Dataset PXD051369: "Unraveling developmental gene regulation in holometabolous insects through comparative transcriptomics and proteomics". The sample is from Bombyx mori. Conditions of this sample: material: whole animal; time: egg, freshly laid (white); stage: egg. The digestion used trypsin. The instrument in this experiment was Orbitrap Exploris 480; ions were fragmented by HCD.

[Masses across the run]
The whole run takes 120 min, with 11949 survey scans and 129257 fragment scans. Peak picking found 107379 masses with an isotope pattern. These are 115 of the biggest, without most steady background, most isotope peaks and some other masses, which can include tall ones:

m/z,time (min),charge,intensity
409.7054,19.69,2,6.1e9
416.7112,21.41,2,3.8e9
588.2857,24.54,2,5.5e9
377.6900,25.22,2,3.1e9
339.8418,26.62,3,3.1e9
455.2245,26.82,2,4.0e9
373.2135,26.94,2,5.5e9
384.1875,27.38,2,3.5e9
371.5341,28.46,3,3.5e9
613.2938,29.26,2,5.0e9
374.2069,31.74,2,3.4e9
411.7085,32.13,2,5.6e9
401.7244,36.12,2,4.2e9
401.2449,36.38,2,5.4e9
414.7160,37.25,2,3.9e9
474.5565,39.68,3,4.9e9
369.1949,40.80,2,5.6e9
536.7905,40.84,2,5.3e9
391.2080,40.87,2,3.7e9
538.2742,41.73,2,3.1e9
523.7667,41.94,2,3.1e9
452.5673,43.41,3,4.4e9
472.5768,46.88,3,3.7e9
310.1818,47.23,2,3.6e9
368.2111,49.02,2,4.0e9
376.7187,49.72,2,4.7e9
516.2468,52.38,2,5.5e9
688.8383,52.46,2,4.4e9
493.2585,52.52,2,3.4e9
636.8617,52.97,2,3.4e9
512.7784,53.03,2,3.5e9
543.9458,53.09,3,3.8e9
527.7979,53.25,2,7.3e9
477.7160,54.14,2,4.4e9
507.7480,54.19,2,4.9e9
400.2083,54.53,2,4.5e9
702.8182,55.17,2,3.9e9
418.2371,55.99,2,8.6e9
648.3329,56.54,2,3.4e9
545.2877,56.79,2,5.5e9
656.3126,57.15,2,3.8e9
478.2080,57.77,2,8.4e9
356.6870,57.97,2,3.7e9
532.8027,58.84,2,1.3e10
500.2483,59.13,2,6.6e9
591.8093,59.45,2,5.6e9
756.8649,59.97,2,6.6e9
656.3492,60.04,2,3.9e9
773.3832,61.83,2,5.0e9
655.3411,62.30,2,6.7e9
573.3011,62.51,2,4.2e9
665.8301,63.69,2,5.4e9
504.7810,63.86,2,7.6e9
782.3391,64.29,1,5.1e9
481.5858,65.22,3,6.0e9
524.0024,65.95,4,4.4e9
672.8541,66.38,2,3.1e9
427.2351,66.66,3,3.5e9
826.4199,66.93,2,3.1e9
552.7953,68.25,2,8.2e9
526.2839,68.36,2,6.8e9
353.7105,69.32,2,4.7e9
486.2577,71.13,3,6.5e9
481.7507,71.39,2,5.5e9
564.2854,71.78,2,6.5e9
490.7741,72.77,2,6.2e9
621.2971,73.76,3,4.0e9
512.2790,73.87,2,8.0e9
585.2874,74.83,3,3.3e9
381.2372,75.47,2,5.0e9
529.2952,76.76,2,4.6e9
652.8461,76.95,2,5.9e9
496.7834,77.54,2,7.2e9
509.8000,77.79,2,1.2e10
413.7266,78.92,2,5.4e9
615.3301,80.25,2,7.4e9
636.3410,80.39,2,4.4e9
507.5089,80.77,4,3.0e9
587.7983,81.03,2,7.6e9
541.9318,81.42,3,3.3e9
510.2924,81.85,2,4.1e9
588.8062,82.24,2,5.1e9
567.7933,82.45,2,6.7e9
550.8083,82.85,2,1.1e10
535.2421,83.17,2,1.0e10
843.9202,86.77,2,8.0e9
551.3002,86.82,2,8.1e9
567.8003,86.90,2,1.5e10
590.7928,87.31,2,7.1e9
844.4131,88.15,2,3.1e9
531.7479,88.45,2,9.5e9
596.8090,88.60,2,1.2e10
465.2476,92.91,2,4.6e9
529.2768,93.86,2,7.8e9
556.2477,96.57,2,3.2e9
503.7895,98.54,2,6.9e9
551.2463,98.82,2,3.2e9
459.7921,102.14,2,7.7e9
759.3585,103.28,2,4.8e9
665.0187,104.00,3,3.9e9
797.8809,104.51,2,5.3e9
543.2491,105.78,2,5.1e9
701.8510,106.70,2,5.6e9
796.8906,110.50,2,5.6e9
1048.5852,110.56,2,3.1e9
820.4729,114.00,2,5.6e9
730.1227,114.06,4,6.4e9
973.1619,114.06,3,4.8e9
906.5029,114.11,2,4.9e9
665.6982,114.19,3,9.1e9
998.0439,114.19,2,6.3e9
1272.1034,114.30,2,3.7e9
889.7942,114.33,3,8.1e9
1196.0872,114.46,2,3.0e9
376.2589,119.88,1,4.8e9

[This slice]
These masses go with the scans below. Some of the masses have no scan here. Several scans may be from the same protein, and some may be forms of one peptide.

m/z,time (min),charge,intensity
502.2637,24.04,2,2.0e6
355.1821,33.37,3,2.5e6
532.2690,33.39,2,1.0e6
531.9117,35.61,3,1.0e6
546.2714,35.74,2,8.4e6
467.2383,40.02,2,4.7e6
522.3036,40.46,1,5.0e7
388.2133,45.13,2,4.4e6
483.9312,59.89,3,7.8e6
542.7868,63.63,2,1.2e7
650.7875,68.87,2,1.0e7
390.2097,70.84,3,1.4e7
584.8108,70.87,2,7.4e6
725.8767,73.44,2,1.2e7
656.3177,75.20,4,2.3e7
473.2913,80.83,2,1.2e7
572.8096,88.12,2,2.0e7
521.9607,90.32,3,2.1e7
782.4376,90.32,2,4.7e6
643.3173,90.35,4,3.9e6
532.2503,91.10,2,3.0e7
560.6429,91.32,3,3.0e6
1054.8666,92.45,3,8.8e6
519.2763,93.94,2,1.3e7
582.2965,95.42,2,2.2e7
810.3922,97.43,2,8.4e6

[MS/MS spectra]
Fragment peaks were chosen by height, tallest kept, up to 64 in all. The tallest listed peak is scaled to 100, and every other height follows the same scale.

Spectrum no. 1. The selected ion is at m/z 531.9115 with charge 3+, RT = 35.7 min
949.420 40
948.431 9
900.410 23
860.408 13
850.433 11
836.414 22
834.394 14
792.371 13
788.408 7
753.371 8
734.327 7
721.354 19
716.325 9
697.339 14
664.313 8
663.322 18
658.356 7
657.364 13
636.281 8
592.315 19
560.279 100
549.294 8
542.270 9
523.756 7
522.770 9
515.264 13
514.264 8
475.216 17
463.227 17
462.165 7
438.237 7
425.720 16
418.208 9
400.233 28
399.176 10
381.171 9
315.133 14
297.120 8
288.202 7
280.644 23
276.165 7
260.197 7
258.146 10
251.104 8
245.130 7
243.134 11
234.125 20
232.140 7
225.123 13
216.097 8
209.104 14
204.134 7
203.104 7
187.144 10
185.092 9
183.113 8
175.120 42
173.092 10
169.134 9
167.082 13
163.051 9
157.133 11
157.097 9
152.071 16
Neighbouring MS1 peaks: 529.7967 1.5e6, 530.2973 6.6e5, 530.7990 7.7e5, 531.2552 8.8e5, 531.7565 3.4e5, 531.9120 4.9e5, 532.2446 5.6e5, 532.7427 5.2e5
Assignments:
175.120,y1 +R
463.227,y4 +SNS
560.279,y5 +P
280.644,y5++
697.339,y6 +H
860.408,y7 +Y
399.176,b3 +NFH
734.327,b6 +ATY
542.270,y5-H2O
381.171,b3-H2O
234.125,a2
Best match: NFHATYYHPSNSR
Reliability: 0.99
Could also be: none close
Protein: Presequence protease, mitochondrial (A0A8R2R3P3)

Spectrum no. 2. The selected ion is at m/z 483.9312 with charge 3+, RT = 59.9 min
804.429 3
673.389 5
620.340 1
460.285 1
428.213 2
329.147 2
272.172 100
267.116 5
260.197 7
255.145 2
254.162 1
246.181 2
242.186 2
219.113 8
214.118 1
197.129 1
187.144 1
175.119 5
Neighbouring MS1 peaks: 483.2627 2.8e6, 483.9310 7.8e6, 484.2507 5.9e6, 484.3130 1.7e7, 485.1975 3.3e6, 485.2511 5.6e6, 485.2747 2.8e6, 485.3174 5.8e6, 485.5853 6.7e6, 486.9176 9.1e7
Assignments:
246.181,y2 +VK
620.340,y5 +PNY
242.186,b2 +LK
Best match: LKENLMTPNYVK
Reliability: 0.90
Could also be: none close
Protein: Presequence protease, mitochondrial (A0A8R2R3P3)

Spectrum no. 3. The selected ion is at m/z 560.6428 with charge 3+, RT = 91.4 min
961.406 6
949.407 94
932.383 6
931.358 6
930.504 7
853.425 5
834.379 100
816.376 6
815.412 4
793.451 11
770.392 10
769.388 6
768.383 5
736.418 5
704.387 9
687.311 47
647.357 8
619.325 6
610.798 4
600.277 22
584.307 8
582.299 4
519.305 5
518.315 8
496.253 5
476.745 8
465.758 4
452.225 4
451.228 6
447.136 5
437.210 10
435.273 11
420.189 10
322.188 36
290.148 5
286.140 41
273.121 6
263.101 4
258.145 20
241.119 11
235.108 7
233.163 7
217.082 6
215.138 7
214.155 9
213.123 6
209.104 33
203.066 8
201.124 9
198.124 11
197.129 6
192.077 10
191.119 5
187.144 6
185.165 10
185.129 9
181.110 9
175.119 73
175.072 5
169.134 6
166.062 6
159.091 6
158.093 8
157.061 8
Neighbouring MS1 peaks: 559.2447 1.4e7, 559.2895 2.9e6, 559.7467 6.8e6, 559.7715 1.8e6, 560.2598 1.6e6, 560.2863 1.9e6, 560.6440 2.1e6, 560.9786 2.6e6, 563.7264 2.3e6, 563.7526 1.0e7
Assignments:
736.418,y6
793.451,y7 +G
930.504,y8 +H
465.758,y8++
209.104,b2 +AH
322.188,b3 +I
451.228,b4 +E
610.798,b11++
619.325,b6-H2O
181.110,a2
Best match: AHIESVLHGFELSIK
Reliability: 0.90
Could also be: none close
Protein: Presequence protease, mitochondrial (A0A8R2R3P3)

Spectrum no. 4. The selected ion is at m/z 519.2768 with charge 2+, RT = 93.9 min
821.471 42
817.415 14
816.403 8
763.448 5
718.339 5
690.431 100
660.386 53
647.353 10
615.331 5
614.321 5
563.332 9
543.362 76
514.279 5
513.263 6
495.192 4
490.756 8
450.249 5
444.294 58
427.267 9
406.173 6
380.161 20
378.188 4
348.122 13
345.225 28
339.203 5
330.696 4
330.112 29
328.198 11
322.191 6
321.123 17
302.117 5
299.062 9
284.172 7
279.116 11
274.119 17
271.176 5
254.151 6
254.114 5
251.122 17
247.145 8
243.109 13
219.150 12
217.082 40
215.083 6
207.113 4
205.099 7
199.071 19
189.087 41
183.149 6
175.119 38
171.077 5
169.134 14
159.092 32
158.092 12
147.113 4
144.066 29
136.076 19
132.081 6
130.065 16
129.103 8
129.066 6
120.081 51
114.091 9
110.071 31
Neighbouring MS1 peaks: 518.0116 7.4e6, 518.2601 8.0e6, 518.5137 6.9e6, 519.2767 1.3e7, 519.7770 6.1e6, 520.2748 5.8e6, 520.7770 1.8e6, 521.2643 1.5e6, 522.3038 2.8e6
Assignments:
175.119,y1 +R
345.225,y3 +GL
444.294,y4 +V
543.362,y5 +V
690.431,y6 +F
821.471,y7 +M
217.082,b2 +DT
348.122,b3 +M
495.192,b4 +F
158.092,y1-NH3
271.176,y2-NH3
328.198,y3-NH3
427.267,y4-NH3
199.071,b2-H2O
330.112,b3-H2O
189.087,a2
219.150,internal FV-CO
247.145,internal FV
251.122,internal MF-CO
279.116,internal MF
378.188,internal MFV
120.081,F immonium
Best match: DTMFVVGLR
Reliability: 0.99
Could also be: none close
Protein: Presequence protease, mitochondrial (A0A8R2R3P3)

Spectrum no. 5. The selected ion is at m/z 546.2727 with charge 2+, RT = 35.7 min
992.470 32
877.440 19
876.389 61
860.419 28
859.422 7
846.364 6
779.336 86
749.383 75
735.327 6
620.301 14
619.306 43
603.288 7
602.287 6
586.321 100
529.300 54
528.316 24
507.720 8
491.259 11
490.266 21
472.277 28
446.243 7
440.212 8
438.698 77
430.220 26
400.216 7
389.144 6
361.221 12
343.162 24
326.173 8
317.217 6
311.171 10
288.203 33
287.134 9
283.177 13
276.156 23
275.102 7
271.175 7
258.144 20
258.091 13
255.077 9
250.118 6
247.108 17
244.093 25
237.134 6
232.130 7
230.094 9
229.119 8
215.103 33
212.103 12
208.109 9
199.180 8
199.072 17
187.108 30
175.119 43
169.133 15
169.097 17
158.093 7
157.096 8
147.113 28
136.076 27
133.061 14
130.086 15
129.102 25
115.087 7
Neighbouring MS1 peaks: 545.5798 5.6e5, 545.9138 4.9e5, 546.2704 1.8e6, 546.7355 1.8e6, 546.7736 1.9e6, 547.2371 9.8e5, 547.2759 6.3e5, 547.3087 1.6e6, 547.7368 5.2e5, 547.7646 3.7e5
Assignments:
147.113,y1 +K
276.156,y2 +E
472.277,y4 +PV
529.300,y5 +G
586.321,y6 +G
749.383,y7 +Y
877.440,y8 +Q
992.470,y9 +D
215.103,b2 +VD
343.162,b3 +Q
129.102,y1-H2O
130.086,y1-NH3
258.144,y2-H2O
860.419,y8-NH3
430.220,y8-H2O++
187.108,a2
212.103,internal GGP
229.119,internal VE
244.093,internal DQ
311.171,internal GGPV
326.173,internal PVE
136.076,Y immonium
Best match: VDQYGGPVEK
Reliability: 0.99
Could also be: none close
Protein: Presequence protease, mitochondrial (A0A8R2R3P3)

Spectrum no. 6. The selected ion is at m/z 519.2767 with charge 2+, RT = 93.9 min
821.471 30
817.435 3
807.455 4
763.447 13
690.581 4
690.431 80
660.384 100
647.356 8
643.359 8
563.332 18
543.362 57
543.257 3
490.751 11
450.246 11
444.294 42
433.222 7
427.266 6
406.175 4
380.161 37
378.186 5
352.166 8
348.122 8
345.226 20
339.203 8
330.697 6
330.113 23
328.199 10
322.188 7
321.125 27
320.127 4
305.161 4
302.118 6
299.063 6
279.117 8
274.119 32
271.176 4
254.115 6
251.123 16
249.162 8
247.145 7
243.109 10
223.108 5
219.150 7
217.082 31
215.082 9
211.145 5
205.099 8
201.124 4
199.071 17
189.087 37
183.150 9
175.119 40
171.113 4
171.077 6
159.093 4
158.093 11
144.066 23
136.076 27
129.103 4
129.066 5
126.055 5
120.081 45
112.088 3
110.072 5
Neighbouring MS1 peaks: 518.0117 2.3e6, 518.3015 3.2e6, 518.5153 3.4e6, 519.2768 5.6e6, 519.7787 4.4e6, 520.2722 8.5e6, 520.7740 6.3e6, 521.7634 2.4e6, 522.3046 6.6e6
Same precursor as scan 4 and at about the same time. The peaks in common include scan 4's b2, b3, y1, y3, y4, y5, y6 and y7.
Assignments:
175.119,y1 +R
345.226,y3 +GL
444.294,y4 +V
543.362,y5 +V
690.431,y6 +F
821.471,y7 +M
217.082,b2 +DT
348.122,b3 +M
158.093,y1-NH3
271.176,y2-NH3
328.199,y3-NH3
427.266,y4-NH3
199.071,b2-H2O
330.113,b3-H2O
189.087,a2
320.127,a3
171.113,internal GL
219.150,internal FV-CO
247.145,internal FV
251.123,internal MF-CO
279.117,internal MF
378.186,internal MFV
380.161,internal TMF
112.088,R-NH3 immonium
120.081,F immonium
Best match: DTMFVVGLR
Reliability: 0.99
Could also be: none close
Protein: Presequence protease, mitochondrial (A0A8R2R3P3)

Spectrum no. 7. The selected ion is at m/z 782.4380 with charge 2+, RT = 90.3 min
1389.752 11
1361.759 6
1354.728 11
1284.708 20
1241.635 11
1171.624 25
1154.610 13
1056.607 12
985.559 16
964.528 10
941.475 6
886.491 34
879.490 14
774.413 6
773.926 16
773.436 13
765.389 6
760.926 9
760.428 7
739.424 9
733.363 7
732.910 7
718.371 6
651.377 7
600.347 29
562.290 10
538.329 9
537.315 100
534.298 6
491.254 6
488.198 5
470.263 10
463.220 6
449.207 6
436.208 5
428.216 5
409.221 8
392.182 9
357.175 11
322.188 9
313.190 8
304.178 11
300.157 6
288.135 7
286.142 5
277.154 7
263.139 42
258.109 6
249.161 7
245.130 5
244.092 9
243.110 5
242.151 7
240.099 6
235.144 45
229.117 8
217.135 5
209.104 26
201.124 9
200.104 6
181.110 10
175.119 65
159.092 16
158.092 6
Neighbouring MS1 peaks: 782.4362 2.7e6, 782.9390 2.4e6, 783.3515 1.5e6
Assignments:
175.119,y1 +R
600.347,y5
537.315,y9++
651.377,y11++ +LD
732.910,y12++ +Y
263.139,b2 +VY
491.254,b4 +LD
562.290,b5 +A
964.528,b8 +VFR
1389.752,b12
158.092,y1-NH3
739.424,y6-NH3
886.491,y7-NH3
985.559,y8-NH3
1056.607,y9-NH3
1171.624,y10-NH3
1284.708,y11-NH3
245.130,b2-H2O
235.144,a2
1361.759,a12
773.436,parent-H2O++
773.926,parent-NH3++
201.124,internal LD-CO
229.117,internal LD
249.161,internal YL-CO
277.154,internal YL
286.142,internal DAV
300.157,internal LDA
304.178,internal FR
392.182,internal YLD
463.220,internal YLDA
Best match: VYLDAVFRPNLTR
Reliability: 0.99
Could also be: none close
Protein: Presequence protease, mitochondrial (A0A8R2R3P3)

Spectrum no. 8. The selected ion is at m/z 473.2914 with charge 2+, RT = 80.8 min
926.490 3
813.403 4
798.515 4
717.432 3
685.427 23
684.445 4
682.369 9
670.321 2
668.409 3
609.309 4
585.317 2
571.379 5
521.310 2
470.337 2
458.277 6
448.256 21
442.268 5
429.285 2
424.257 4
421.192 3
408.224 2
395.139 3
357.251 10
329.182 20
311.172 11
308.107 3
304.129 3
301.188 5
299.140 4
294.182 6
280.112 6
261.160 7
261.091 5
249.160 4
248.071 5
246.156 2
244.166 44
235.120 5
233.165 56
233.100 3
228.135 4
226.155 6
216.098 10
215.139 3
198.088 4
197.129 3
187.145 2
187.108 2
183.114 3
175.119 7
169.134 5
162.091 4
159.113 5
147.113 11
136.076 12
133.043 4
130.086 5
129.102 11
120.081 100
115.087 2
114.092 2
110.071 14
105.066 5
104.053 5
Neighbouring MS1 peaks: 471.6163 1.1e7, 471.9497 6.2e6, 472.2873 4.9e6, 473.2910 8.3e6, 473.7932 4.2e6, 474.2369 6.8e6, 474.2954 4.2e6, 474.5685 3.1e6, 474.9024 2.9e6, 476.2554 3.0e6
Assignments:
147.113,y1 +K
244.166,y2 +P
357.251,y3 +L
470.337,y4 +I
571.379,y5 +T
685.427,y6 +N
798.515,y7 +I
261.160,b2 +FI
129.102,y1-H2O
130.086,y1-NH3
226.155,y2-H2O
233.165,a2
187.145,internal TI-CO
197.129,internal TI-H2O
198.088,internal NT-H2O
215.139,internal TI
216.098,internal NT
228.135,internal IN
311.172,internal INT-H2O
329.182,internal INT
442.268,internal INTI
120.081,F immonium
Best match: FINTILPK
Reliability: 0.99
Could also be: none close
Protein: Presequence protease, mitochondrial (A0A8R2R3P3)
Looks chimeric with: VSC[Carbamidomethyl]FLMPHPGFK/3 at m/z 473.90, with b2 187.108, y2 294.182, y4 448.256, y5 585.317, y6 682.369, y8 926.490

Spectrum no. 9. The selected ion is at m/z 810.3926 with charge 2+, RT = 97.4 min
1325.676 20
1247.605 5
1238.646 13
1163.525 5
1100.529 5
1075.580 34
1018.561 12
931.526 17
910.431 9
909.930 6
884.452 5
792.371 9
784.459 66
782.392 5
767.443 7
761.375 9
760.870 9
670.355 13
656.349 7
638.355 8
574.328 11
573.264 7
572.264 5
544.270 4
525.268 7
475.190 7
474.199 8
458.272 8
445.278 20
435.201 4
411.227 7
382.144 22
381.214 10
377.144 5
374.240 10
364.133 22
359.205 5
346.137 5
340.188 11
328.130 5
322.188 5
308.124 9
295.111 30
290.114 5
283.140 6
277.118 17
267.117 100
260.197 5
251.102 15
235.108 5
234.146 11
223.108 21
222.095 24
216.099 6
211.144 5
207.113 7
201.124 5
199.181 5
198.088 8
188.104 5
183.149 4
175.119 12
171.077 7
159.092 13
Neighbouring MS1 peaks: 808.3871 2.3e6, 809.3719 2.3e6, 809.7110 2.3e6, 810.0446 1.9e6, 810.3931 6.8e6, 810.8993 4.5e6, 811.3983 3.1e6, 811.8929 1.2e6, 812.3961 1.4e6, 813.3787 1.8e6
Assignments:
260.197,y2 +LK
374.240,y3 +N
445.278,y4 +A
784.459,y7 +PLE
931.526,y8 +F
1018.561,y9 +S
1075.580,y10 +G
1238.646,y11 +Y
1325.676,y12 +S
295.111,b2 +MY
382.144,b3 +S
364.133,b3-H2O
267.117,a2
183.149,internal PL-CO
207.113,internal SF-CO
211.144,internal PL
223.108,internal YS-CO
235.108,internal SF
251.102,internal YS
290.114,internal SYG-H2O
308.124,internal SYG
340.188,internal PLE
411.227,internal PLEA
525.268,internal PLEAN
638.355,internal PLEANL
Best match: MYSYGSFPLEANLK
Reliability: 0.99
Could also be: none close
Protein: Presequence protease, mitochondrial (A0A8R2R3P3)

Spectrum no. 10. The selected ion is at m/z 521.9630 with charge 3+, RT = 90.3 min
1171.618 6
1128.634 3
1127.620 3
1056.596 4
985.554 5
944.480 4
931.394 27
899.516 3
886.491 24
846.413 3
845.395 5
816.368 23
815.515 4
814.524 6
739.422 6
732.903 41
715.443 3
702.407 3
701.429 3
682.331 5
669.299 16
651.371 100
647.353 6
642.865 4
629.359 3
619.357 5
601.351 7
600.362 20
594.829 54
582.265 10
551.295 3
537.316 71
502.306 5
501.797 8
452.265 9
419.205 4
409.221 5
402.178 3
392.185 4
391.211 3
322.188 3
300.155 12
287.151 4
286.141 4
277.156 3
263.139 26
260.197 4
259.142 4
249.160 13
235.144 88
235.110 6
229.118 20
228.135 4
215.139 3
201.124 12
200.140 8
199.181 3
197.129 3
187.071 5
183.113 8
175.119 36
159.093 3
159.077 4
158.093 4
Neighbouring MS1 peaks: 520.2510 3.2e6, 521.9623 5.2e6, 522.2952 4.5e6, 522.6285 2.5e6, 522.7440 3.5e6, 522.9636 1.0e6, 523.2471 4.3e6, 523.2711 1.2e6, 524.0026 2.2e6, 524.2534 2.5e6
Same neutral mass as scan 7, in a different charge state and at about the same time. Shared peaks include that scan's b2, y1, y9++, y11++ and y12++.
Assignments:
175.119,y1 +R
452.265,y7++
501.797,y8++ +V
537.316,y9++ +A
594.829,y10++ +D
651.371,y11++ +L
732.903,y12++ +Y
263.139,b2 +VY
158.093,y1-NH3
259.142,y2-NH3
739.422,y6-NH3
886.491,y7-NH3
985.554,y8-NH3
1056.596,y9-NH3
1171.618,y10-NH3
235.144,a2
159.077,internal DA-CO
187.071,internal DA
197.129,internal LT-H2O
200.140,internal NL-CO
201.124,internal LD-CO
215.139,internal LT
228.135,internal NL
229.118,internal LD
249.160,internal YL-CO
277.156,internal YL
286.141,internal DAV
300.155,internal LDA
392.185,internal YLD
Best match: VYLDAVFRPNLTR
Reliability: 0.90
Could also be: none close
Protein: Presequence protease, mitochondrial (A0A8R2R3P3)

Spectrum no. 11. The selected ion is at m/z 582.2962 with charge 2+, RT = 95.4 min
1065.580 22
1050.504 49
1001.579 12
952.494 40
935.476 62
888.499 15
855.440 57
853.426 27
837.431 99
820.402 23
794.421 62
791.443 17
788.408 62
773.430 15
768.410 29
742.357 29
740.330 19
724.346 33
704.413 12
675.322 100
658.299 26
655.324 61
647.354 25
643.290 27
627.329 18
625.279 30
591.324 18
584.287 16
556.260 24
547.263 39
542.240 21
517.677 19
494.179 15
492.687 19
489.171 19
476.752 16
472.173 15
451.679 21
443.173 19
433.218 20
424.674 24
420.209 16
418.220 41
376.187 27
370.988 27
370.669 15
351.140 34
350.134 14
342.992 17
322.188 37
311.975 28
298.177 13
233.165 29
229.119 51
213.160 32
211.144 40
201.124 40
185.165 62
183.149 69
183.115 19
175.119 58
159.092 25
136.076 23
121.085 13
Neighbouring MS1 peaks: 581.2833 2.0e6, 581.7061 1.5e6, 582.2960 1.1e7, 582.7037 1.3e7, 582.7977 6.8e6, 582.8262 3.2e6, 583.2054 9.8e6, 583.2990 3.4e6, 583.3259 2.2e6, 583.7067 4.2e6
Assignments:
175.119,y1 +R
418.220,y3 +GW
547.263,y4 +E
675.322,y5 +Q
788.408,y6 +L
935.476,y7 +F
1050.504,y8 +D
229.119,b2 +LD
376.187,b3 +F
658.299,y5-NH3
201.124,a2
159.092,W immonium
Best match: LDFLQEGWR
Reliability: 0.99
Could also be: none close
Protein: Presequence protease, mitochondrial (A0A8R2R3P3)

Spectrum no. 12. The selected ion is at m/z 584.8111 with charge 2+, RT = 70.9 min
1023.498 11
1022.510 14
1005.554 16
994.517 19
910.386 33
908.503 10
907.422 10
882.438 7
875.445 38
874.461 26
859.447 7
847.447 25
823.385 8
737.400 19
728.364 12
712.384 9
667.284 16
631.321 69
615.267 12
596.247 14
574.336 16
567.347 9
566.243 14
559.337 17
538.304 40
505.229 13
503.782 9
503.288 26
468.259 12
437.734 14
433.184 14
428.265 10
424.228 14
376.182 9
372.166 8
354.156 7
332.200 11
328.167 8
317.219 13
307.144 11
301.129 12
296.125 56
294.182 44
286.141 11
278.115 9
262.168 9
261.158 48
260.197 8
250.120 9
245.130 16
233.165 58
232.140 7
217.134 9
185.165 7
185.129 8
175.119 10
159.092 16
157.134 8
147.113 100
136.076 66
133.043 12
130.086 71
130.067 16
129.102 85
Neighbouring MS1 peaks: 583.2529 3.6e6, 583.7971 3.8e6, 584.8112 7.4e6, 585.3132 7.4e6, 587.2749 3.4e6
Assignments:
147.113,y1 +K
294.182,y2 +F
538.304,y4 +PF
908.503,y7 +VRD
1005.554,y8 +P
631.321,b5
875.445,b7 +PF
1022.510,b8 +F
129.102,y1-H2O
130.086,y1-NH3
424.228,y3-NH3
332.200,a3
847.447,a7
994.517,a8
468.259,internal PVRD
712.384,internal PVRDPF
136.076,Y immonium
Best match: YPVRDPFFK
Reliability: 0.99
Could also be: none close
Protein: Presequence protease, mitochondrial (A0A8R2R3P3)

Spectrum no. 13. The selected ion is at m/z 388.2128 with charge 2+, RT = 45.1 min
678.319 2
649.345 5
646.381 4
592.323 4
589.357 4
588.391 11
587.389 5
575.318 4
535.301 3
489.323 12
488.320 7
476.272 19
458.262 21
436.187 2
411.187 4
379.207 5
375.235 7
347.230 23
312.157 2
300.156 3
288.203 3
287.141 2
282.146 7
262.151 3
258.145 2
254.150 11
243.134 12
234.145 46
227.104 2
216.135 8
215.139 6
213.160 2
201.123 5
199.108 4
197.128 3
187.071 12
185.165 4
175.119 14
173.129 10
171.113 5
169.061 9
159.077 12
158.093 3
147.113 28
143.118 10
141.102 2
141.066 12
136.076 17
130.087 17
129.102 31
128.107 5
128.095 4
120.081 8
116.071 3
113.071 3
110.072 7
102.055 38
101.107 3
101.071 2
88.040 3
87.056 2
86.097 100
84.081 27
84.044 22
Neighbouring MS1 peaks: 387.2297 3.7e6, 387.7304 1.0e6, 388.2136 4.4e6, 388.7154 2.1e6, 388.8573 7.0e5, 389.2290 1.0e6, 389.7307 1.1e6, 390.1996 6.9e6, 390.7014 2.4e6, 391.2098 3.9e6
Assignments:
147.113,y1 +K
234.145,y2 +S
347.230,y3 +L
476.272,y4 +E
589.357,y5 +L
646.381,y6 +G
187.071,b2 +EG
300.156,b3 +L
129.102,y1-H2O
130.087,y1-NH3
216.135,y2-H2O
458.262,y4-H2O
169.061,b2-H2O
282.146,b3-H2O
411.187,b4-H2O
102.055,a1
159.077,a2
379.207,parent-H2O++
143.118,internal GL-CO
171.113,internal GL
173.129,internal LS-CO
201.123,internal LS
215.139,internal LE-CO
243.134,internal LE
84.044,E-H2O immonium
84.081,K-NH3 immonium
86.097,L/I immonium
101.107,K immonium
Best match: EGLELSK
Reliability: 0.95
Could also be: none close
Protein: Presequence protease, mitochondrial (A0A8R2R3P3)

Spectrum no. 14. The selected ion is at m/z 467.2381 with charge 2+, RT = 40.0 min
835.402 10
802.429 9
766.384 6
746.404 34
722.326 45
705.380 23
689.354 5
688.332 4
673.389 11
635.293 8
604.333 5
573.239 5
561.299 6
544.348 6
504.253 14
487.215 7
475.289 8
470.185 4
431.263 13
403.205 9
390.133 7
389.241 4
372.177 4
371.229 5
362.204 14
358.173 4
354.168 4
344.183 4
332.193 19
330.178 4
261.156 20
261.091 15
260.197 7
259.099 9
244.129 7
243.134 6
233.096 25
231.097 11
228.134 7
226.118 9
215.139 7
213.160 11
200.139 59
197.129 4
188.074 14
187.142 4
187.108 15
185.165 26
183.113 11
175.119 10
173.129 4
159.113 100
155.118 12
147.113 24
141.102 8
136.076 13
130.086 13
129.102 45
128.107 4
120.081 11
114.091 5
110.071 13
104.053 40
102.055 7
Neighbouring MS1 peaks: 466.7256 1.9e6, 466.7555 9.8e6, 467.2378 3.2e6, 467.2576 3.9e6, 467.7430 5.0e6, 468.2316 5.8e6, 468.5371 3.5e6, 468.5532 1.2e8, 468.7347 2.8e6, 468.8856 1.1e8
Assignments:
147.113,y1 +K
261.156,y2 +N
332.193,y3 +A
431.263,y4 +V
544.348,y5 +I
673.389,y6 +E
802.429,y7 +E
261.091,b2 +ME
390.133,b3 +E
129.102,y1-H2O
130.086,y1-NH3
244.129,y2-NH3
233.096,a2
354.168,internal EEI-H2O
372.177,internal EEI
102.055,E immonium
104.053,M immonium
Best match: MEEIVANK
Reliability: 0.99
Could also be: none close
Protein: Presequence protease, mitochondrial (A0A8R2R3P3)
Looks chimeric with: NITEITNK/2 at m/z 466.76, with b2 228.134, y3 362.204, y4 475.289, y5 604.333, y6 705.380

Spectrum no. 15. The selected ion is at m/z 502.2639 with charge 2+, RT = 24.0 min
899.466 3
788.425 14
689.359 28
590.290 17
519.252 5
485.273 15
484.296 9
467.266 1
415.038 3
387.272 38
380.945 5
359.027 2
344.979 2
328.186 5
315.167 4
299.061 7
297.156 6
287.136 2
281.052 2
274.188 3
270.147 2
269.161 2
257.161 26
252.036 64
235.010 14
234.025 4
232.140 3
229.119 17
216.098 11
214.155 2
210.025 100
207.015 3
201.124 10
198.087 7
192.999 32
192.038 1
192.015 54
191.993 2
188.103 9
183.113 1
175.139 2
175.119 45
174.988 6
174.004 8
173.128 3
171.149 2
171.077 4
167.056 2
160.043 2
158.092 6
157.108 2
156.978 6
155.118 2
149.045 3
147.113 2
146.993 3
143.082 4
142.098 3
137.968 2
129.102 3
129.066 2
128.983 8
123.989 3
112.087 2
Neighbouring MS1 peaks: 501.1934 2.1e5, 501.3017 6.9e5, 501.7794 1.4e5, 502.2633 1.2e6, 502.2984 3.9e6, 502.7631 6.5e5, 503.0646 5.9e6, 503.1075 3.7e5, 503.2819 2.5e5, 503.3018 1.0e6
Assignments:
175.119,y1 +R
519.252,y4 +SQE
590.290,y5 +A
689.359,y6 +V
788.425,y7 +V
216.098,b2 +NT
315.167,b3 +V
485.273,b5 +VA
157.108,y1-H2O
158.092,y1-NH3
287.136,y2-NH3
198.087,b2-H2O
297.156,b3-H2O
467.266,b5-H2O
188.103,a2
112.087,R-NH3 immonium
Best match: NTVVASQER
Reliability: 0.99
Could also be: none close
Protein: Presequence protease, mitochondrial (A0A8R2R3P3)

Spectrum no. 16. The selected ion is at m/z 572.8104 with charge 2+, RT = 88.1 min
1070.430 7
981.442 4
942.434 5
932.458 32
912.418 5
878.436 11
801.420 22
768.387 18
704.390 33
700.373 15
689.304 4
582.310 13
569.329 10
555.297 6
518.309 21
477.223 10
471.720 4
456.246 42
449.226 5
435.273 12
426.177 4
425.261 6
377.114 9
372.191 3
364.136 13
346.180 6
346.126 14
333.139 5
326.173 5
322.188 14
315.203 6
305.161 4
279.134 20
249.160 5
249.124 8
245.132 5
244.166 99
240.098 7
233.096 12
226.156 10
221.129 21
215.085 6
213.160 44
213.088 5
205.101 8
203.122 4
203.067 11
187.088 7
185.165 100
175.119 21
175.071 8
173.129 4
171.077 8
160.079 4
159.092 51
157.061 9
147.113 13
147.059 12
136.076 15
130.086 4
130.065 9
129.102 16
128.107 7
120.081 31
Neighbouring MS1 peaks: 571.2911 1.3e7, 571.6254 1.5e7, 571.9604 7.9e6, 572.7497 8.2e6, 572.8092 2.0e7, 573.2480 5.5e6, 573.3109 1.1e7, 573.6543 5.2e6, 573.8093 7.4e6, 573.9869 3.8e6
Assignments:
147.113,y1 +K
244.166,y2 +P
456.246,y4 +PD
569.329,y5 +L
700.373,y6 +M
801.420,y7 +T
932.458,y8 +M
213.160,b2 +LV
129.102,y1-H2O
130.086,y1-NH3
226.156,y2-H2O
185.165,a2
326.173,internal LPD
346.126,internal MTM-H2O
346.180,internal TML
364.136,internal MTM
477.223,internal MTML
Best match: LVMTMLPDPK
Reliability: 0.99
Could also be: none close
Protein: Presequence protease, mitochondrial (A0A8R2R3P3)

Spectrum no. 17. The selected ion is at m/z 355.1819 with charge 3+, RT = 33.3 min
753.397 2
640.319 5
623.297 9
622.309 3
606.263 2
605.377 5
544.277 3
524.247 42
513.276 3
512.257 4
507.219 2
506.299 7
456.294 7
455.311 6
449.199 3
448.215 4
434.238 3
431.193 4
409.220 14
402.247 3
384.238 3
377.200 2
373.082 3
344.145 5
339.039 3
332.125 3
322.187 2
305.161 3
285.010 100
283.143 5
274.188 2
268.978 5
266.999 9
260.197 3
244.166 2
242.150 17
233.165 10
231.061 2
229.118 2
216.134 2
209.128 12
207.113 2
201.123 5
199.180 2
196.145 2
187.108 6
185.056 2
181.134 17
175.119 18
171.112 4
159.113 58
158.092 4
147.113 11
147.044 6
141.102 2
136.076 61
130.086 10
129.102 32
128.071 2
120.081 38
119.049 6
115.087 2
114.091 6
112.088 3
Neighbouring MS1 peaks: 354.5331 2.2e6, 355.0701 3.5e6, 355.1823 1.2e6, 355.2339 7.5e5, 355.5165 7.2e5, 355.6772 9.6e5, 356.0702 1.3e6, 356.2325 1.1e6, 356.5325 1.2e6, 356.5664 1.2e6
Assignments:
147.113,y1 +K
512.257,y4 +NNH
640.319,y5 +Q
753.397,y6 +I
377.200,y6++
129.102,y1-H2O
130.086,y1-NH3
623.297,y5-NH3
283.143,a2
120.081,F immonium
136.076,Y immonium
Best match: YFIQNNHK
Reliability: 0.98
Could also be: none close
Protein: Presequence protease, mitochondrial (A0A8R2R3P3)

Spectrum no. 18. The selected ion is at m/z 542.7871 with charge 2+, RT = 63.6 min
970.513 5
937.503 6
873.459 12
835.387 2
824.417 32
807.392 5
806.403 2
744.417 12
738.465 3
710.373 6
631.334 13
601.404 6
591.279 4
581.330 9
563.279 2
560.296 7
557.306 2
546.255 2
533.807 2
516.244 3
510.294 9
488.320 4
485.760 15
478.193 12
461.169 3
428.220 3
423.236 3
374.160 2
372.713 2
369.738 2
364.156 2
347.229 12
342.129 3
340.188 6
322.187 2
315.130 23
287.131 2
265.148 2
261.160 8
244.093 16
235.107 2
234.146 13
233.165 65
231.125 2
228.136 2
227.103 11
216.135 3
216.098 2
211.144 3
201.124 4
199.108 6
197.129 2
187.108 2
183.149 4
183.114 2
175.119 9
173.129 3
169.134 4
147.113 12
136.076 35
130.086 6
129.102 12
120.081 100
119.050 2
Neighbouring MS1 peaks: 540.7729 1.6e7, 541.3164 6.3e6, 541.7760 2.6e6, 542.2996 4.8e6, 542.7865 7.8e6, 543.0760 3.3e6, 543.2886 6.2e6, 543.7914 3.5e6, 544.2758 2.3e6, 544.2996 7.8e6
Assignments:
147.113,y1 +K
234.146,y2 +S
347.229,y3 +L
510.294,y4 +Y
581.330,y5 +A
710.373,y6 +E
824.417,y7 +N
937.503,y8 +I
261.160,b2 +FI
129.102,y1-H2O
130.086,y1-NH3
216.135,y2-H2O
806.403,y7-H2O
807.392,y7-NH3
233.165,a2
173.129,internal LS-CO
183.114,internal LS-H2O
201.124,internal LS
216.098,internal NE-CO
228.136,internal IN
235.107,internal AY
244.093,internal NE
315.130,internal NEA
478.193,internal NEAY
120.081,F immonium
136.076,Y immonium
Best match: FINEAYLSK
Reliability: 0.99
Could also be: none close
Protein: Presequence protease, mitochondrial (A0A8R2R3P3)
Looks chimeric with: LPELAHTFR/2 at m/z 542.30, with y1 175.119, b2 211.144, y2 322.187, b3 340.188, y3 423.236, y4 560.296, y5 631.334, y6 744.417, y7 873.459, y8 970.513

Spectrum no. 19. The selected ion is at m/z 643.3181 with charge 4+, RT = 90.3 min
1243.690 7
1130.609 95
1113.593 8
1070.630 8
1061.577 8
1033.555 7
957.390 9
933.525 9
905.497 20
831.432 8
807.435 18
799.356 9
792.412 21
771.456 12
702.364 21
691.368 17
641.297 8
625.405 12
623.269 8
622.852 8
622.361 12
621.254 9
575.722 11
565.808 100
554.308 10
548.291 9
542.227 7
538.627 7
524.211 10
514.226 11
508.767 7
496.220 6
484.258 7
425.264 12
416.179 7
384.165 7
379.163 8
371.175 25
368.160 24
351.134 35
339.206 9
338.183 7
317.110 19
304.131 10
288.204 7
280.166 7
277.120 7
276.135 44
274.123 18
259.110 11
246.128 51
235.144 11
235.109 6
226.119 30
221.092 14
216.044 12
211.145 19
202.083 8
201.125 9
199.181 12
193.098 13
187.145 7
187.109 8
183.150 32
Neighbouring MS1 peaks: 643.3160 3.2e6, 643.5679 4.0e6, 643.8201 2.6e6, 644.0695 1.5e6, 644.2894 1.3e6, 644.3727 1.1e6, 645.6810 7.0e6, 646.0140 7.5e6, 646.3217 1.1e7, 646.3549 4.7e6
Assignments: -
Best match: no peptide assigned

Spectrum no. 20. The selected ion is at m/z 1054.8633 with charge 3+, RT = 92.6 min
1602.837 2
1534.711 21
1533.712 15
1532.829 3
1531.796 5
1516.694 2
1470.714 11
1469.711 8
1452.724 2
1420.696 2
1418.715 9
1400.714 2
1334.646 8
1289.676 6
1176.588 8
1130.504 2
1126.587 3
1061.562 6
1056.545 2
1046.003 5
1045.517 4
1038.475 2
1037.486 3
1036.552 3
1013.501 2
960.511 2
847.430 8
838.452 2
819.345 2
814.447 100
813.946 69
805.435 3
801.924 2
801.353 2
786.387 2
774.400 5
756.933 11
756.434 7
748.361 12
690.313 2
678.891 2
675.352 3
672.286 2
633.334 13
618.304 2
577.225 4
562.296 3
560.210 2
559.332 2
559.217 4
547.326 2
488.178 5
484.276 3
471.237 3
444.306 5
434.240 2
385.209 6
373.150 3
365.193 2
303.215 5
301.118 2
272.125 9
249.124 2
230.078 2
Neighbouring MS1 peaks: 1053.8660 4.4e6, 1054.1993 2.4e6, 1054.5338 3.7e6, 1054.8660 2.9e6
Assignments: -
Best match: not identified

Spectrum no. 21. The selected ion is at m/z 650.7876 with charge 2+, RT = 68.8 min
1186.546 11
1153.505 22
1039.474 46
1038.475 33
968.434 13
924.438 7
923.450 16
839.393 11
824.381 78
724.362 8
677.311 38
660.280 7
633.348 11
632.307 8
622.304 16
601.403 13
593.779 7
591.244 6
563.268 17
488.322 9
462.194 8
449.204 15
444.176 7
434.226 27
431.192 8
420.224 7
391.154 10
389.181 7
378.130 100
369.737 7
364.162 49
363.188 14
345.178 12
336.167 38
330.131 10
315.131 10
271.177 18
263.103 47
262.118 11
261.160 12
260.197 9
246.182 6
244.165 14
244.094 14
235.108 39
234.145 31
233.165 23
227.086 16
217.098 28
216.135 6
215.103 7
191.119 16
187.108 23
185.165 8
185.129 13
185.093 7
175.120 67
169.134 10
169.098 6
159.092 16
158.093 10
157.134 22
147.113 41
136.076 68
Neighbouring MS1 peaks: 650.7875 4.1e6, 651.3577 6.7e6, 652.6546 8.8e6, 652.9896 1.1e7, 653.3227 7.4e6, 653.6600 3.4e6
Assignments:
147.113,y1 +K
234.145,y2 +S
363.188,y3 +E
434.226,y4 +A
563.268,y5 +E
677.311,y6 +N
824.381,y7 +F
923.450,y8 +V
1038.475,y9 +D
1153.505,y10 +D
263.103,b2 +FD
378.130,b3 +D
216.135,y2-H2O
345.178,y3-H2O
660.280,y6-NH3
235.108,a2
187.108,internal DV-CO
215.103,internal DV
244.094,internal NE
262.118,internal FN
315.131,internal NEA
330.131,internal DDV
444.176,internal NEAE
Best match: FDDVFNEAESK
Reliability: 0.99
Could also be: none close
Protein: Presequence protease, mitochondrial (A0A8R2R3P3)

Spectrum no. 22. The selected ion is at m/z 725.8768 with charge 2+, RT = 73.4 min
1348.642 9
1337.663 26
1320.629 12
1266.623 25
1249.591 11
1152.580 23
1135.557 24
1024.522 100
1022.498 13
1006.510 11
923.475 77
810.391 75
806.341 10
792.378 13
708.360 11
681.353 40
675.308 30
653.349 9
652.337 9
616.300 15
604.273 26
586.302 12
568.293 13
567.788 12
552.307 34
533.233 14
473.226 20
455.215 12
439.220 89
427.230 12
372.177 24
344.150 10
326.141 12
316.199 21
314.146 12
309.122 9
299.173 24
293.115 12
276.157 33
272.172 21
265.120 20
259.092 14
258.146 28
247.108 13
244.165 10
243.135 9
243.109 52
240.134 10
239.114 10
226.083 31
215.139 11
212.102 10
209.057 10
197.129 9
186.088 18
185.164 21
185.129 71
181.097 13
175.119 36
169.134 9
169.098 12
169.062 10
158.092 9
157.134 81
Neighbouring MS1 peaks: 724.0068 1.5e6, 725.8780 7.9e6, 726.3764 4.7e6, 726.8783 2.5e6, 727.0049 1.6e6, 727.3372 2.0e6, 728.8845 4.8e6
Assignments:
276.157,y2 +EK
439.220,y3 +Y
552.307,y4 +I
681.353,y5 +E
810.391,y6 +E
923.475,y7 +L
1024.522,y8 +T
1152.580,y9 +Q
1266.623,y10 +N
1337.663,y11 +A
185.129,b2 +IA
299.173,b3 +N
427.230,b4 +Q
258.146,y2-H2O
792.378,y6-H2O
1006.510,y8-H2O
1135.557,y9-NH3
567.788,y9-H2O++
1249.591,y10-NH3
1320.629,y11-NH3
157.134,a2
158.092,internal AN-CO
186.088,internal AN
197.129,internal TL-H2O
215.139,internal TL
243.109,internal NQ
243.135,internal LE
259.092,internal EE
265.120,internal YE-CO
293.115,internal YE
314.146,internal ANQ
372.177,internal LEE
473.226,internal TLEE
568.293,y9-H2O++ isotope
Best match: IANQTLEEIYEK
Reliability: 0.99
Could also be: none close
Protein: Presequence protease, mitochondrial (A0A8R2R3P3)

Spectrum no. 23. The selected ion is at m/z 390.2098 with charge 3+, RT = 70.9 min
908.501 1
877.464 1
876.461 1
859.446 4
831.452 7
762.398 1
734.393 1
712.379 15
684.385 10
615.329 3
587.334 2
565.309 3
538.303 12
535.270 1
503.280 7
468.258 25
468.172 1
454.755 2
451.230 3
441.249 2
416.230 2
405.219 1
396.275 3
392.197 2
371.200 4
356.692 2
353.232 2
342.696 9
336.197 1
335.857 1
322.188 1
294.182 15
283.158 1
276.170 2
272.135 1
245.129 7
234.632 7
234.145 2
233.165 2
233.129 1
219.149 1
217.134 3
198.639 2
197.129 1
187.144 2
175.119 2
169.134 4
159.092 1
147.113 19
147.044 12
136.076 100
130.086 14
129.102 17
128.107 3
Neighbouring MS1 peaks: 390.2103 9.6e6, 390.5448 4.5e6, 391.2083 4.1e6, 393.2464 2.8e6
Same neutral mass as scan 12, in a different charge state and at about the same time. Recurring here: that scan's y1, y2, y4 and y7.
Assignments:
147.113,y1 +K
294.182,y2 +F
441.249,y3 +F
538.303,y4 +P
405.219,y6++ +RD
908.501,y7 +V
454.755,y7++
503.280,y8++ +P
335.857,y8+++
129.102,y1-H2O
130.086,y1-NH3
276.170,y2-H2O
233.129,a2
169.134,internal PV-CO
197.129,internal PV
217.134,internal PF-CO
245.129,internal PF
272.135,internal RD
353.232,internal PVR
392.197,internal PFF
468.258,internal PVRD
565.309,internal PVRDP
712.379,internal PVRDPF
136.076,Y immonium
Best match: YPVRDPFFK
Reliability: 0.99
Could also be: none close
Protein: Presequence protease, mitochondrial (A0A8R2R3P3)

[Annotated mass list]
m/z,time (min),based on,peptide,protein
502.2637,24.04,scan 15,NTVVASQER,"Presequence protease, mitochondrial (A0A8R2R3P3)"
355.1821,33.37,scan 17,YFIQNNHK,"Presequence protease, mitochondrial (A0A8R2R3P3)"
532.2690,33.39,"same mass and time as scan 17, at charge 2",YFIQNNHK,"Presequence protease, mitochondrial (A0A8R2R3P3)"
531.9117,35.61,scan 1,NFHATYYHPSNSR,"Presequence protease, mitochondrial (A0A8R2R3P3)"
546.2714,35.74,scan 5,VDQYGGPVEK,"Presequence protease, mitochondrial (A0A8R2R3P3)"
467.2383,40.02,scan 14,MEEIVANK,"Presequence protease, mitochondrial (A0A8R2R3P3)"
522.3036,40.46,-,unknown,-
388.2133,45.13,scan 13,EGLELSK,"Presequence protease, mitochondrial (A0A8R2R3P3)"
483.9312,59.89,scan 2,LKENLMTPNYVK,"Presequence protease, mitochondrial (A0A8R2R3P3)"
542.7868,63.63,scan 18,FINEAYLSK,"Presequence protease, mitochondrial (A0A8R2R3P3)"
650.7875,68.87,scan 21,FDDVFNEAESK,"Presequence protease, mitochondrial (A0A8R2R3P3)"
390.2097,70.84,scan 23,YPVRDPFFK,"Presequence protease, mitochondrial (A0A8R2R3P3)"
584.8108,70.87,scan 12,YPVRDPFFK,"Presequence protease, mitochondrial (A0A8R2R3P3)"
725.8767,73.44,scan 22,IANQTLEEIYEK,"Presequence protease, mitochondrial (A0A8R2R3P3)"
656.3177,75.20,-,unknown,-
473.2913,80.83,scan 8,FINTILPK,"Presequence protease, mitochondrial (A0A8R2R3P3)"
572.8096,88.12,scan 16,LVMTMLPDPK,"Presequence protease, mitochondrial (A0A8R2R3P3)"
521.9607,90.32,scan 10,VYLDAVFRPNLTR,"Presequence protease, mitochondrial (A0A8R2R3P3)"
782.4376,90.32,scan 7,VYLDAVFRPNLTR,"Presequence protease, mitochondrial (A0A8R2R3P3)"
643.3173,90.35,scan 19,unknown,-
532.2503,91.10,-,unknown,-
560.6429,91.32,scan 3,AHIESVLHGFELSIK,"Presequence protease, mitochondrial (A0A8R2R3P3)"
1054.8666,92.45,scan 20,unknown,-
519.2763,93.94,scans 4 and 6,DTMFVVGLR,"Presequence protease, mitochondrial (A0A8R2R3P3)"
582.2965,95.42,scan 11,LDFLQEGWR,"Presequence protease, mitochondrial (A0A8R2R3P3)"
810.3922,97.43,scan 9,MYSYGSFPLEANLK,"Presequence protease, mitochondrial (A0A8R2R3P3)"

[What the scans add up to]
- Scans 1, 2, 3, 4, 5, 6, 7, 8, 9, 10, 11, 12, 13, 14, 15, 16, 17, 18, 21, 22 and 23: 18 peptides of Presequence protease, mitochondrial (A0A8R2R3P3). These scans cover residues 115-123, 160-181, 219-226, 250-285, 293-301, 314-323, 385-393, 406-417, 422-436, 473-484, 490-518, 538-544 and 560-567 of its 1016 residues.